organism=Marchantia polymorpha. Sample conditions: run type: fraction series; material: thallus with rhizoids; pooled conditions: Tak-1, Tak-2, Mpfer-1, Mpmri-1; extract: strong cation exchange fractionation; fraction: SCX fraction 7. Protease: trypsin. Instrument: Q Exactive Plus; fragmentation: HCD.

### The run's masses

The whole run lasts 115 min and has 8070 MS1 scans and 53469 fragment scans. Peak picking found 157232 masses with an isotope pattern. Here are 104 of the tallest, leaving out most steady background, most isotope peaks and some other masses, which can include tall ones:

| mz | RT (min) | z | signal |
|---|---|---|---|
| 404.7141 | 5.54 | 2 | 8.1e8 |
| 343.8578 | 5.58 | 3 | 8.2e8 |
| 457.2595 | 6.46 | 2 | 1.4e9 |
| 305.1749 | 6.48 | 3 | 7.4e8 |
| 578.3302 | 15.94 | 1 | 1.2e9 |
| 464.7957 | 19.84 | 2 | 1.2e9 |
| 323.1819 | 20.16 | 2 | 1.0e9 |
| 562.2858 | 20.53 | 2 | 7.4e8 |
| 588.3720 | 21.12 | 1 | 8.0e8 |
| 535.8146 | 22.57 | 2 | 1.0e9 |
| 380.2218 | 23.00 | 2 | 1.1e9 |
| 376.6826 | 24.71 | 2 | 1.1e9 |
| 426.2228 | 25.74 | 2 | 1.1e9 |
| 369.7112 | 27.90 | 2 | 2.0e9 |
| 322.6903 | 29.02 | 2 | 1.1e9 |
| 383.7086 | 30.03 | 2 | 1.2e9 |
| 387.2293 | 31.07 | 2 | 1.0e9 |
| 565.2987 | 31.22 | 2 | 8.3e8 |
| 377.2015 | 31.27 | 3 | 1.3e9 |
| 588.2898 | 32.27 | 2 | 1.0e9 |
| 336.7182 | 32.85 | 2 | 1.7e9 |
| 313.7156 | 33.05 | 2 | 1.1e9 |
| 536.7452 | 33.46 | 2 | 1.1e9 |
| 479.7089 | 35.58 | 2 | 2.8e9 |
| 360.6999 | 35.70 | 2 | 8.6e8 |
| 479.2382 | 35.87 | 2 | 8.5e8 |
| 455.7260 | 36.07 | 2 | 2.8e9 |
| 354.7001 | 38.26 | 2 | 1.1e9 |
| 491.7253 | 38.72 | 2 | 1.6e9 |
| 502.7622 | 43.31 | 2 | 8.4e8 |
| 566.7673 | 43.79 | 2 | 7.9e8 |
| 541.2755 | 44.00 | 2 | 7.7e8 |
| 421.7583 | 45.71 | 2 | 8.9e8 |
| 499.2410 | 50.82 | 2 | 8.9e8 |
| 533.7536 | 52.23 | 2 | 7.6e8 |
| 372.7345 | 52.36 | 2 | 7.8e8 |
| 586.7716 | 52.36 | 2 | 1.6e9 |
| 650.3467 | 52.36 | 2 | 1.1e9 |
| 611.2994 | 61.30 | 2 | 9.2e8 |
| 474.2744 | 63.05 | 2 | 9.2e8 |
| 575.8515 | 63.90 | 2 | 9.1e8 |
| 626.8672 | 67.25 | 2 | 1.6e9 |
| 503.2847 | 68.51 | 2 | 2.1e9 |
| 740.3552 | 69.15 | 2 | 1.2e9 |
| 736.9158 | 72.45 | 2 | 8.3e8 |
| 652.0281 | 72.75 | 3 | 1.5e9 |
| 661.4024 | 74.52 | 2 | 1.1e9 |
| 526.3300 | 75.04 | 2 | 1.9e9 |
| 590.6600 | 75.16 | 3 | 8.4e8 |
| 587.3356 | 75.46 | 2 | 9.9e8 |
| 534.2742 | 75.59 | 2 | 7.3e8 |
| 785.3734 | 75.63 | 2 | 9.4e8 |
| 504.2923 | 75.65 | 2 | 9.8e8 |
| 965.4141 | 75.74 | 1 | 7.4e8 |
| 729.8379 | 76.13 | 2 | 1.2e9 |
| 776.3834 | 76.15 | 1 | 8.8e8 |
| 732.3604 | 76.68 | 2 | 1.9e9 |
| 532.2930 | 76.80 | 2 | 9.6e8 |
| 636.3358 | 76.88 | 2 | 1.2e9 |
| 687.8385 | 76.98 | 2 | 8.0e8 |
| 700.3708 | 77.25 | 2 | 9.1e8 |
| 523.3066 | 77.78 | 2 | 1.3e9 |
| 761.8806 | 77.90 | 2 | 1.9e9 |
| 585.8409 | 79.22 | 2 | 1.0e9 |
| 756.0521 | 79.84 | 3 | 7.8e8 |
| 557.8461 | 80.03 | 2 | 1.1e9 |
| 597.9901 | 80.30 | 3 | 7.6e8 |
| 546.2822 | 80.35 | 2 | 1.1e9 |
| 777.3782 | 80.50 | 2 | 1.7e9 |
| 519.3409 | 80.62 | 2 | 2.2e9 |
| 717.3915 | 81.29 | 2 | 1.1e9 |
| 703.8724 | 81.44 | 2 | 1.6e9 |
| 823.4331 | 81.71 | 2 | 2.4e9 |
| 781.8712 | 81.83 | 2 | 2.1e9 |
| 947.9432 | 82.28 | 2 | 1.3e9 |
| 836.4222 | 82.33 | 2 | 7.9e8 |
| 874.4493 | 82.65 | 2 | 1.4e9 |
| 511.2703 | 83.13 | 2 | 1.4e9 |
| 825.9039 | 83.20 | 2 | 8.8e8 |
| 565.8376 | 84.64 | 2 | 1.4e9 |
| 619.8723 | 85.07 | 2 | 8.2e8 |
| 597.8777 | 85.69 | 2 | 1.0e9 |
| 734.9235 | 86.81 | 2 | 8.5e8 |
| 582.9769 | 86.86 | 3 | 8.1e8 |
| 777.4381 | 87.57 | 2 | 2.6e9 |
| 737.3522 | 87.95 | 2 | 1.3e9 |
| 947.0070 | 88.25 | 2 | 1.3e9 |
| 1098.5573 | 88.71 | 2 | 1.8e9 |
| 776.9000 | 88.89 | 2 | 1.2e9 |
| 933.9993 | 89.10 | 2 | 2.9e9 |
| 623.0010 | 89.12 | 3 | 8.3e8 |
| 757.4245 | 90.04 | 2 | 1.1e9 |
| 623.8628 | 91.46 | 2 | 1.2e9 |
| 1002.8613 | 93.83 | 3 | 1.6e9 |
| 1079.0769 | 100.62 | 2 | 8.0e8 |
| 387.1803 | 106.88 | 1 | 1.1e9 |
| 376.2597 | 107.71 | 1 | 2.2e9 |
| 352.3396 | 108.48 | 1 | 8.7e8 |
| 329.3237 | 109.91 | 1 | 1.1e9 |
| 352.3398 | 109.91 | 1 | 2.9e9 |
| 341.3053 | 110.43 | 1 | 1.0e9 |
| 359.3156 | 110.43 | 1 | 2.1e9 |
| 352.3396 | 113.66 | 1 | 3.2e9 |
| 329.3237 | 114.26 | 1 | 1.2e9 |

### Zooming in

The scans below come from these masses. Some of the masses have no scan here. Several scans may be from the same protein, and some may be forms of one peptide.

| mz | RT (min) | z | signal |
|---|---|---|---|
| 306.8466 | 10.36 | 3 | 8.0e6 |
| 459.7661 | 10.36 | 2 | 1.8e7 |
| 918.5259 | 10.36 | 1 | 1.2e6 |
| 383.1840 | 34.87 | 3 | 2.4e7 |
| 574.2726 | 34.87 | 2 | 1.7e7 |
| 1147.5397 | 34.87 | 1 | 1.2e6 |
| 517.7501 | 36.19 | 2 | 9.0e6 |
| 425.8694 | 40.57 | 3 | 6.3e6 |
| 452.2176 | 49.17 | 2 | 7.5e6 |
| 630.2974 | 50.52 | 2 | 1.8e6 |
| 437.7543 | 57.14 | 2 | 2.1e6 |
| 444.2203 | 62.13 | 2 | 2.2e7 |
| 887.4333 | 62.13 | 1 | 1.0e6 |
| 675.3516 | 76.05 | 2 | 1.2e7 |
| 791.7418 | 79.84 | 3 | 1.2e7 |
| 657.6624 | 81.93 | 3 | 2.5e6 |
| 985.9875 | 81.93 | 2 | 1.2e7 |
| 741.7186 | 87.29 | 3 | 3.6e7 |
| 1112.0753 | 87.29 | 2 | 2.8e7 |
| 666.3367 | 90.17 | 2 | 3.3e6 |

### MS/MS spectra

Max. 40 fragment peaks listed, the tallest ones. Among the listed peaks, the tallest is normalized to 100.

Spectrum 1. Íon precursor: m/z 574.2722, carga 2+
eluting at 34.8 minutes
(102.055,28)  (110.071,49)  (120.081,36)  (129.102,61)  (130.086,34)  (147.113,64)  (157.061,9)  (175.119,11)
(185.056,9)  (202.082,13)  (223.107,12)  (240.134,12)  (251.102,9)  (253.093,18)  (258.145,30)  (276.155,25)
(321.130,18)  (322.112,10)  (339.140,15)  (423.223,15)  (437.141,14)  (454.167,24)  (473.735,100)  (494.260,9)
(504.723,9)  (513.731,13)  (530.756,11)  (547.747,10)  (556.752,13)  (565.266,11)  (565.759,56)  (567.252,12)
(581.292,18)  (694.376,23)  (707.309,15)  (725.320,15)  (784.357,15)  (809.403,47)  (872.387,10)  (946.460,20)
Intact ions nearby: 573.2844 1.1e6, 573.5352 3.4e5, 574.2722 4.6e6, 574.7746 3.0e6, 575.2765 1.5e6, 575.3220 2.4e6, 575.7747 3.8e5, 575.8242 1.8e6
Sequences that fit:
1. SNHDLSAFEK (confident)
Fragment matches:
- Imm-E, 102.055
- Imm-H, 110.071
- Imm-F, 120.081
- y1-H2O, 129.102
- y1-NH3, 130.086
- y1, 147.113
- b2-NH3, 185.056
- b2, 202.082
- internal-HD, 253.093
- y2-H2O, 258.145
- y2, 276.155
- b3-H2O, 321.130
- b3-NH3, 322.112
- b3, 339.140
- y3, 423.223
- b4-NH3, 437.141
- b4, 454.167
- y8++, 473.735
- y4, 494.260
- y9++, 530.756
- precursor-H2O++, 565.266
- precursor-NH3++, 565.759
- b5, 567.252
- y5, 581.292
- y6, 694.376
- b7-H2O, 707.309
- b7, 725.320
- y7, 809.403
- b8, 872.387
- y8, 946.460

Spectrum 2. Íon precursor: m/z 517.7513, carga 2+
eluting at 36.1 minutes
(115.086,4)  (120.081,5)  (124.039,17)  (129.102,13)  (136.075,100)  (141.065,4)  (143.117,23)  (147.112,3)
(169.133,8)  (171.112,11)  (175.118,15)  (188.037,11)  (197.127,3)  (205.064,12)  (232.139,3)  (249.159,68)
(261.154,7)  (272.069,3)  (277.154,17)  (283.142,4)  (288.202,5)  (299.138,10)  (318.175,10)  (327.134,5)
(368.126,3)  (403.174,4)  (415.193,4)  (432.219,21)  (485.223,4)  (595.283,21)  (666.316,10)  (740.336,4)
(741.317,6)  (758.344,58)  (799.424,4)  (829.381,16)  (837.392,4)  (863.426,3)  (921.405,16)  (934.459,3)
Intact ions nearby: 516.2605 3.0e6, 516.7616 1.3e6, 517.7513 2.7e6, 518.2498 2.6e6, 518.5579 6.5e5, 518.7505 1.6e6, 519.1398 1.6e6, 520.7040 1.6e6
Sequences that fit:
1. LYYYNGNK (confident)
Fragment matches:
- y1-H2O, 129.102
- Imm-Y, 136.075
- y1, 147.112
- a2, 249.159
- y2, 261.154
- b2, 277.154
- internal-YY-CO, 299.138
- y3, 318.175
- internal-YY, 327.134
- y4-NH3, 415.193
- y4, 432.219
- y5, 595.283
- y6-NH3, 741.317
- y6, 758.344
- y7, 921.405

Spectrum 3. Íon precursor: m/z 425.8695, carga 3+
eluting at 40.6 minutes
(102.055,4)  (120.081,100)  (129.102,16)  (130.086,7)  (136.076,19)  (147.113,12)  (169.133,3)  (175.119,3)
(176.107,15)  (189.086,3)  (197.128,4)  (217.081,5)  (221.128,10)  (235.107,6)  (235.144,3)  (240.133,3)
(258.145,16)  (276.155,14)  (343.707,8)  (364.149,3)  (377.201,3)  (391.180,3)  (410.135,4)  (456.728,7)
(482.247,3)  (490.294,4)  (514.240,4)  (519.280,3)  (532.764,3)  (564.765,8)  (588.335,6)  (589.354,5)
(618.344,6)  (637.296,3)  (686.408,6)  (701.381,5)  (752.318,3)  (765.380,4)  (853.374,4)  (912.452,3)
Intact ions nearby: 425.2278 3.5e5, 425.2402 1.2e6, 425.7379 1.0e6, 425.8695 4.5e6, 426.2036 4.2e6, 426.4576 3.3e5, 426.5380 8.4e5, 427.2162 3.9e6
Sequences that fit:
1. FTDFM[+15.9949]VKDEK (confident)
Fragment matches:
- Imm-E, 102.055
- Imm-F, 120.081
- y1-H2O, 129.102
- y1-NH3, 130.086
- y1, 147.113
- internal-TD-CO, 189.086
- internal-TD, 217.081
- a2, 221.128
- y2-H2O, 258.145
- y2, 276.155
- b3, 364.149
- y3, 391.180
- internal-DFM[+15.9949], 410.135
- y7++, 456.728
- y8++, 514.240
- y4, 519.280
- y9-CH4SO++, 532.764
- y9++, 564.765
- y5, 618.344
- y6-CH4SO, 701.381
- y6, 765.380
- y7, 912.452

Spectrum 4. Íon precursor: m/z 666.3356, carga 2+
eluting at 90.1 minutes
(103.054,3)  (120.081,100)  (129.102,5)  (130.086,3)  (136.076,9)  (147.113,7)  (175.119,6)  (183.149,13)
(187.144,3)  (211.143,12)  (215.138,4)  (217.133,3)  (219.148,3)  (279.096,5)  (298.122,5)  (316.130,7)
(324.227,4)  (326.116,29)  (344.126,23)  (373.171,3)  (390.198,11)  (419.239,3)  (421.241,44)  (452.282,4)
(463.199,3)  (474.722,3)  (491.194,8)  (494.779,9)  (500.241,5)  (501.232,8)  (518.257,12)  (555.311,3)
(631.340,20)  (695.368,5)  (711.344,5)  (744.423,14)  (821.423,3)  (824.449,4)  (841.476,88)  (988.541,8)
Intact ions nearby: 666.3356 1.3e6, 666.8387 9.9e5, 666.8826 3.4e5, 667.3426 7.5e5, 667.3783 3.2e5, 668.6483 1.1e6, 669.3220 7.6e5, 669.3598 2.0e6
Sequences that fit:
1. C[+39.9949]TVFPLIQNEK (leaning)
Fragment matches:
- Imm-F, 120.081
- y1-H2O, 129.102
- y1-NH3, 130.086
- y1, 147.113
- internal-PL-CO, 183.149
- internal-PL, 211.143
- a3, 316.130
- internal-PLI, 324.227
- b3-H2O, 326.116
- b3, 344.126
- y3-NH3, 373.171
- y3, 390.198
- y7++, 421.241
- internal-PLIQ, 452.282
- a4, 463.199
- b4, 491.194
- y8++, 494.779
- y4-H2O, 500.241
- y4-NH3, 501.232
- y4, 518.257
- y5, 631.340
- internal-PLIQNE, 695.368
- y6, 744.423
- y7-NH3, 824.449
- y7, 841.476
- y8, 988.541

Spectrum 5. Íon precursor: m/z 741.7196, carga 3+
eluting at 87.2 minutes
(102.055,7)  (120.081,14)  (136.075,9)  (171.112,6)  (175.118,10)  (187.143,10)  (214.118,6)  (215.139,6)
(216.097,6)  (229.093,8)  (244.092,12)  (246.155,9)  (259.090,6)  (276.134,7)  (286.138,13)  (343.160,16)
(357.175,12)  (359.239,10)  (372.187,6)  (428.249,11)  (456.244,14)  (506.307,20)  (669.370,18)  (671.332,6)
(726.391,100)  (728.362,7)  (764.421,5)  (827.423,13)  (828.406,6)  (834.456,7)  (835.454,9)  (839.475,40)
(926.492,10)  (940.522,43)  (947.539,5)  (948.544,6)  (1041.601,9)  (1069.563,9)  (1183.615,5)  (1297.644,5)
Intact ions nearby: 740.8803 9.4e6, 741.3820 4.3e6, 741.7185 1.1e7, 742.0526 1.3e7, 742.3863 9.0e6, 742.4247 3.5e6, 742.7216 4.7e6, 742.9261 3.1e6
Sequences that fit:
1. IGDAVSQGVVNNETLGYFIAR (confident)
Fragment matches:
- Imm-E, 102.055
- Imm-F, 120.081
- Imm-Y, 136.075
- b2, 171.112
- y1, 175.118
- internal-TL-CO, 187.143
- internal-VN, 214.118
- internal-TL, 215.139
- internal-SQ, 216.097
- internal-NN, 229.093
- internal-NE, 244.092
- y2, 246.155
- b3, 286.138
- internal-GDAV, 343.160
- b4, 357.175
- y3, 359.239
- internal-VSQG, 372.187
- a5, 428.249
- b5, 456.244
- y4, 506.307
- y5, 669.370
- b7, 671.332
- y6, 726.391
- b8, 728.362
- b9, 827.423
- y7, 839.475
- b10, 926.492
- y8, 940.522
- y9, 1069.563
- y10, 1183.615
- y11, 1297.644

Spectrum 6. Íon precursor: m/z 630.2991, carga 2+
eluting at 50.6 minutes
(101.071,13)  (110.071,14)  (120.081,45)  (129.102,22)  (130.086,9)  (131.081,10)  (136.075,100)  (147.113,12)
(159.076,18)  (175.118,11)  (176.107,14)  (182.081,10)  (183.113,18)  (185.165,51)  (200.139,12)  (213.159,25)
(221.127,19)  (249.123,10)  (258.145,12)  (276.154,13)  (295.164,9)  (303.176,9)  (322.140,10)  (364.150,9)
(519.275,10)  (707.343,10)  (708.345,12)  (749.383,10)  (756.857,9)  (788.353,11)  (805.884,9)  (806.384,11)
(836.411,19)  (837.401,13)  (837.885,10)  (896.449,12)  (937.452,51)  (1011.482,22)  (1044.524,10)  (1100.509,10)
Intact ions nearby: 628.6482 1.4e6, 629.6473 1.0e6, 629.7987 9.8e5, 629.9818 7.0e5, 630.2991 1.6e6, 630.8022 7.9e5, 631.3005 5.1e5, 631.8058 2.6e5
Relative to scan 3, the neutral mass is about 16.00 Da lighter. Recurring here: scan 3's b3, y1, y2 and y4. Moved by the same mass: that scan's y6 to 749.383, y7 to 896.449.
Sequences that fit:
1. FTDFMVKDEK (fairly confident)
Fragment matches:
- Imm-F, 120.081
- y1-H2O, 129.102
- y1-NH3, 130.086
- y1, 147.113
- a2, 221.127
- b2, 249.123
- y2-H2O, 258.145
- y2, 276.154
- b3, 364.150
- y4, 519.275
- y6, 749.383
- y7, 896.449
- y8, 1011.482

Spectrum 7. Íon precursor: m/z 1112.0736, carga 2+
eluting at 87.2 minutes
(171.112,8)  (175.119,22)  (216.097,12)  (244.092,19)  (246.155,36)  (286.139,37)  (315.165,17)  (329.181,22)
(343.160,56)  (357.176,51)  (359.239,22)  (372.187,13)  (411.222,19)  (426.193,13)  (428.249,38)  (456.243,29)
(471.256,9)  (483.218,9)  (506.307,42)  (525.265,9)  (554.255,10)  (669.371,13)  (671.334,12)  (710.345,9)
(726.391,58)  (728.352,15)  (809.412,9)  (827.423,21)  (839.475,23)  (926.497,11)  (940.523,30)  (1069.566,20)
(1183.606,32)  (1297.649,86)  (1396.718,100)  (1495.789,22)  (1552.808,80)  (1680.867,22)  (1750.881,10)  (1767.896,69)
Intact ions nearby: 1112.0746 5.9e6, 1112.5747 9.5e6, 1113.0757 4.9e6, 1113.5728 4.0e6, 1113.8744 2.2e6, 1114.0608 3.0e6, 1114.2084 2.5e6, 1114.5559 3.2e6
The same neutral mass as scan 5, in a different charge state and at about the same time. Shared peaks include that scan's y4, y5, y6, y7, y8, y9, y10 and y11.
Sequences that fit:
1. IGDAVSQGVVNNETLGYFIAR (confident)
Fragment matches:
- b2, 171.112
- y1, 175.119
- internal-SQ, 216.097
- internal-NE, 244.092
- y2, 246.155
- b3, 286.139
- internal-VSQ, 315.165
- a4, 329.181
- internal-GDAV, 343.160
- b4, 357.176
- y3, 359.239
- internal-VSQG, 372.187
- a5, 428.249
- b5, 456.243
- y4, 506.307
- b6-H2O, 525.265
- y5, 669.371
- b7, 671.334
- b8-H2O, 710.345
- y6, 726.391
- b8, 728.352
- b9-H2O, 809.412
- b9, 827.423
- y7, 839.475
- b10, 926.497
- y8, 940.523
- y9, 1069.566
- y10, 1183.606
- y11, 1297.649
- y12, 1396.718
- y13, 1495.789
- y14, 1552.808
- y15, 1680.867
- y16-NH3, 1750.881
- y16, 1767.896

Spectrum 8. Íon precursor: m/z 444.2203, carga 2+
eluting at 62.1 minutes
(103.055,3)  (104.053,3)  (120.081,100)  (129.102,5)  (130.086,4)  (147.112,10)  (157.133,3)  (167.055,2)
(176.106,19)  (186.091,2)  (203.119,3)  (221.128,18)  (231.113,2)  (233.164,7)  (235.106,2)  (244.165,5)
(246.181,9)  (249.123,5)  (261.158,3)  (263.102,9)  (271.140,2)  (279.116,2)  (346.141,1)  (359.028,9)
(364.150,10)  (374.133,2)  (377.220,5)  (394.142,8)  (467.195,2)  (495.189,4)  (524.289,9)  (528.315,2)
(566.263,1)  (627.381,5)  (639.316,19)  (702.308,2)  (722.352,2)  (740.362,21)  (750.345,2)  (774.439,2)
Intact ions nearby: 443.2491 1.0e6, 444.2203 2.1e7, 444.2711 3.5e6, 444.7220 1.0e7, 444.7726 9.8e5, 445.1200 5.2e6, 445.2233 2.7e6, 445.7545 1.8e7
Against scan 6, the neutral mass is about 372.16 Da lighter. Recurring here: scan 6's b2, b3 and y1. Moved by the same mass: that scan's y6 to 377.220 (y3 here), y7 to 524.289 (y4 here), y8 to 639.316 (y5 here).
Sequences that fit:
1. FTDFMVK (confident)
Fragment matches:
- Imm-M, 104.053
- Imm-F, 120.081
- y1-H2O, 129.102
- y1-NH3, 130.086
- y1, 147.112
- a2, 221.128
- b2-H2O, 231.113
- internal-DF-CO, 235.106
- y2, 246.181
- b2, 249.123
- internal-DF, 263.102
- internal-FM, 279.116
- b3-H2O, 346.141
- b3, 364.150
- y3, 377.220
- internal-DFM, 394.142
- internal-TDFM, 495.189
- y4, 524.289
- y5, 639.316
- y6-H2O, 722.352
- y6, 740.362

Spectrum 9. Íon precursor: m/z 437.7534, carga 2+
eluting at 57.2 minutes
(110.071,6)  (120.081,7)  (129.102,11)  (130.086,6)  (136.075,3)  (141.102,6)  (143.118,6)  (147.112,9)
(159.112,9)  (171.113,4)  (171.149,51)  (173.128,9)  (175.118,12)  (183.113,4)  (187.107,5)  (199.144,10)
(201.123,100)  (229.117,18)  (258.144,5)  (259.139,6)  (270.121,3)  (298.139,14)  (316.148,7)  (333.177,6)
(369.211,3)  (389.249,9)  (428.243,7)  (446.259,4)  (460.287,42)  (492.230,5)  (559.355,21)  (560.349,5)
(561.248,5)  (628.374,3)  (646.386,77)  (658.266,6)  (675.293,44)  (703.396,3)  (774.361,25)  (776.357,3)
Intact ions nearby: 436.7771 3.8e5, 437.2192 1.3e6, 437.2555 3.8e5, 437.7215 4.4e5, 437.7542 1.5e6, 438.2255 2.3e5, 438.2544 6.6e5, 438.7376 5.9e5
Sequences that fit:
1. DLSVALTR (confident)
Fragment matches:
- internal-VA-CO, 143.118
- internal-SV-CO, 159.112
- internal-VA, 171.113
- y1, 175.118
- internal-SV, 187.107
- a2, 201.123
- b2, 229.117
- internal-SVA, 258.144
- y2-NH3, 259.139
- b3-H2O, 298.139
- b3, 316.148
- y3, 389.249
- y4, 460.287
- y5, 559.355
- y6-H2O, 628.374
- y6, 646.386

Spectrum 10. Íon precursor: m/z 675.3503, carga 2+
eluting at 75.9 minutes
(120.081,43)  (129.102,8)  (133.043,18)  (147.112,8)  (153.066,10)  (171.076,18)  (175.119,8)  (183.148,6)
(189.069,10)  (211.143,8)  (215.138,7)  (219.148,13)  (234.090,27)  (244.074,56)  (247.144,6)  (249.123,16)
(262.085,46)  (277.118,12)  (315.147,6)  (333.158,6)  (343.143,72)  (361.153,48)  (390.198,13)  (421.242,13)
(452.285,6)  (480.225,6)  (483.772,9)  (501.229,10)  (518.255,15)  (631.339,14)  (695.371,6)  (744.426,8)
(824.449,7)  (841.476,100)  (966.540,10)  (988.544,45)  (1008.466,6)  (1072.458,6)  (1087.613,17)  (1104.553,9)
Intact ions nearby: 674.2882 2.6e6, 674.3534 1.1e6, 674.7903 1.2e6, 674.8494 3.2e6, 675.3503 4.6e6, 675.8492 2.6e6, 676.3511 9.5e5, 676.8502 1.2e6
Sequences that fit:
1. C[+57.0215]TVFPLIQNEK at M+1 (confident)
Fragment matches:
- Imm-F, 120.081
- y1-H2O, 129.102
- a1, 133.043
- y1, 147.112
- internal-PL-CO, 183.148
- internal-PL, 211.143
- internal-VF-CO, 219.148
- a2, 234.090
- b2-H2O, 244.074
- internal-VF, 247.144
- b2, 262.085
- a3, 333.158
- b3-H2O, 343.143
- b3, 361.153
- y3, 390.198
- y7++, 421.242
- internal-PLIQ, 452.285
- y4-NH3, 501.229
- y4, 518.255
- y5, 631.339
- internal-PLIQNE, 695.371
- y6, 744.426
- y7-NH3, 824.449
- y7, 841.476
- y8, 988.544
- y9, 1087.613

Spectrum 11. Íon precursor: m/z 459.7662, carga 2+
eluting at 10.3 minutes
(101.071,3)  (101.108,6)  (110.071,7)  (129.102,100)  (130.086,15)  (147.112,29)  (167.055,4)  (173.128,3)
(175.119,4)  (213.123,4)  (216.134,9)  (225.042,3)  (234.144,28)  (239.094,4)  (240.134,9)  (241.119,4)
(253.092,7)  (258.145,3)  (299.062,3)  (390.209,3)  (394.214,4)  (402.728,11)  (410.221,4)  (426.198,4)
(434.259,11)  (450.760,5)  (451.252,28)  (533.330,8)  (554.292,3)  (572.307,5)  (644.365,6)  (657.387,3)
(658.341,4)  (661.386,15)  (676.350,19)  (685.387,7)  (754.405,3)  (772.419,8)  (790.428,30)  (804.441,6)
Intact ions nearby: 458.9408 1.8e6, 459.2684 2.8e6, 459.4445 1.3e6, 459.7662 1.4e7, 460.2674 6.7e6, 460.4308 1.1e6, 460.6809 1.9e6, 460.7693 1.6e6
Sequences that fit:
1. KEQVSISK (confident)
Fragment matches:
- Imm-Q, 101.071
- a1, 101.108
- y1-H2O, 129.102
- y1-NH3, 130.086
- y1, 147.112
- y2-H2O, 216.134
- y2, 234.144
- b2-H2O, 240.134
- b2-NH3, 241.119
- b2, 258.145
- y4, 434.259
- precursor-H2O++, 450.760
- precursor-NH3++, 451.252
- y5, 533.330
- b5-H2O, 554.292
- b5, 572.307
- y6-NH3, 644.365
- a6, 657.387
- y6, 661.386
- b6, 685.387
- b7-H2O, 754.405
- b7, 772.419
- y7, 790.428

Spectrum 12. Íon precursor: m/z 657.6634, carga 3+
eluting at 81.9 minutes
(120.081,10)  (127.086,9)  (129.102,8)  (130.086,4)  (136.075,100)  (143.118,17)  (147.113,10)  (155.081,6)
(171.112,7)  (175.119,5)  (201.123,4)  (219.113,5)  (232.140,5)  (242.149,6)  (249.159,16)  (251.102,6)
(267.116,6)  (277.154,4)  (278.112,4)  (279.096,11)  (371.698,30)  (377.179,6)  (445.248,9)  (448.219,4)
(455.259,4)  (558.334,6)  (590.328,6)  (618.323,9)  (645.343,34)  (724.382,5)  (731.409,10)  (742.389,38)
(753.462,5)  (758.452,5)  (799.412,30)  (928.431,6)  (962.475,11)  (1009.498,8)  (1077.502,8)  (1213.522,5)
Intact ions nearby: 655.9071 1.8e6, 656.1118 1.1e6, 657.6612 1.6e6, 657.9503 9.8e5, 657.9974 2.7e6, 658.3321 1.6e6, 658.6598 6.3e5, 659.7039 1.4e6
Sequences that fit:
1. IYGGVAGLYDYGPPGC[+57.0215]AIK (confident)
Fragment matches:
- internal-GP-CO, 127.086
- y1-H2O, 129.102
- y1-NH3, 130.086
- Imm-Y, 136.075
- internal-VA-CO, 143.118
- y1, 147.113
- internal-GP, 155.081
- internal-VA, 171.112
- internal-AGL, 242.149
- a2, 249.159
- internal-YD-CO, 251.102
- b2, 277.154
- internal-YGG, 278.112
- internal-YD, 279.096
- y7++, 371.698
- internal-YGGV, 377.179
- a7, 590.328
- b7, 618.323
- y6, 645.343
- b8, 731.409
- y7, 742.389
- y8, 799.412
- y9, 962.475
- b10, 1009.498
- y10, 1077.502

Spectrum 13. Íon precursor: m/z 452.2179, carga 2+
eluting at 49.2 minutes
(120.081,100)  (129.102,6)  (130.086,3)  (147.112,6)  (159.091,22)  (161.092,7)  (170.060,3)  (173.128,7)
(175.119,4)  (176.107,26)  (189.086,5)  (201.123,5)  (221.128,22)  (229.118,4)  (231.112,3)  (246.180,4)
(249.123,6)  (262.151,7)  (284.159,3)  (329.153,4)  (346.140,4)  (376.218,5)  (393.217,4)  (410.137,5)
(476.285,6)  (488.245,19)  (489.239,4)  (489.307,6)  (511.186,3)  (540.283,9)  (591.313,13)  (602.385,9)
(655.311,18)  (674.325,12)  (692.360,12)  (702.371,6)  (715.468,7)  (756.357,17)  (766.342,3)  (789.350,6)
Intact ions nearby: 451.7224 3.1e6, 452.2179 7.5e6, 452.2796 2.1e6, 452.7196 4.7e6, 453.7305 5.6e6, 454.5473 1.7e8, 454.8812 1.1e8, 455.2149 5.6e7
Relative to scan 8, this peptide measures about 16.00 Da heavier. Shared peaks include that scan's b2, y1 and y2. Moved by the same mass: scan 8's y3 to 393.217, y4 to 540.283, y5 to 655.311, y6 to 756.357.
Sequences that fit:
1. FTDFM[+15.9949]VK (confident)
Fragment matches:
- Imm-F, 120.081
- y1-H2O, 129.102
- y1-NH3, 130.086
- y1, 147.112
- a2, 221.128
- b2-H2O, 231.112
- y2, 246.180
- b2, 249.123
- b3-H2O, 346.140
- y3, 393.217
- internal-DFM[+15.9949], 410.137
- y4-CH4SO, 476.285
- internal-TDFM[+15.9949], 511.186
- y4, 540.283
- y5-CH4SO, 591.313
- y5, 655.311
- y6-CH4SO, 692.360
- y6, 756.357

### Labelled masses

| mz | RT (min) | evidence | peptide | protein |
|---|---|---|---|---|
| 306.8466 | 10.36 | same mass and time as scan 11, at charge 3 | KEQVSISK | glycine--tRNA ligase (A0A176WKK4) |
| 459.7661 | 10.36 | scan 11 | KEQVSISK | glycine--tRNA ligase (A0A176WKK4) |
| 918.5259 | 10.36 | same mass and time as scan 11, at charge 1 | KEQVSISK | glycine--tRNA ligase (A0A176WKK4) |
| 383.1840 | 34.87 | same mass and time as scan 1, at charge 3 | SNHDLSAFEK | glycine--tRNA ligase (A0A176WKK4) |
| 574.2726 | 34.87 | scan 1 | SNHDLSAFEK | glycine--tRNA ligase (A0A176WKK4) |
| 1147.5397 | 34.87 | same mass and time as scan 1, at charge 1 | SNHDLSAFEK | glycine--tRNA ligase (A0A176WKK4) |
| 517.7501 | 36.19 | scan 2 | LYYYNGNK | glycine--tRNA ligase (A0A176WKK4) |
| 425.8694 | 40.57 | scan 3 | FTDFM[+15.9949]VKDEK | glycine--tRNA ligase (A0A176WKK4) |
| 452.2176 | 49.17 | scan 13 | FTDFM[+15.9949]VK | glycine--tRNA ligase (A0A176WKK4) |
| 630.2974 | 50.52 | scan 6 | FTDFMVKDEK | glycine--tRNA ligase (A0A176WKK4) |
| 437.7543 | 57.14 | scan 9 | DLSVALTR | glycine--tRNA ligase (A0A176WKK4) |
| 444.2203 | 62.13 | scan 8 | FTDFMVK | glycine--tRNA ligase (A0A176WKK4) |
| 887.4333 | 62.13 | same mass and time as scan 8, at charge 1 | FTDFMVK | glycine--tRNA ligase (A0A176WKK4) |
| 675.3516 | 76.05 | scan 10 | C[+57.0215]TVFPLIQNEK at M+1 | glycine--tRNA ligase (A0A176WKK4) |
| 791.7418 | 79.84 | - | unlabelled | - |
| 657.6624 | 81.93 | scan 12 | IYGGVAGLYDYGPPGC[+57.0215]AIK | glycine--tRNA ligase (A0A176WKK4) |
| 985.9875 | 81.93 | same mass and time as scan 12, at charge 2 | IYGGVAGLYDYGPPGC[+57.0215]AIK | glycine--tRNA ligase (A0A176WKK4) |
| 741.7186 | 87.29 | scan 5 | IGDAVSQGVVNNETLGYFIAR | glycine--tRNA ligase (A0A176WKK4) |
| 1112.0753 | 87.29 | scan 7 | IGDAVSQGVVNNETLGYFIAR | glycine--tRNA ligase (A0A176WKK4) |
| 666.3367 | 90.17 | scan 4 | C[+39.9949]TVFPLIQNEK (uncertain) | glycine--tRNA ligase (A0A176WKK4), if the peptide is right |

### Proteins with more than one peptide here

- Scans 1, 2, 3, 5, 6, 7, 8, 9, 10, 11, 12 and 13: 9 peptides of glycine--tRNA ligase (AXG93_2852s1130, A0A176WKK4). These scans cover residues 100-118, 158-167, 272-279, 353-373, 437-446, 516-523, 582-592 and 599-606 of its 696 residues. Scan 4 may belong here too.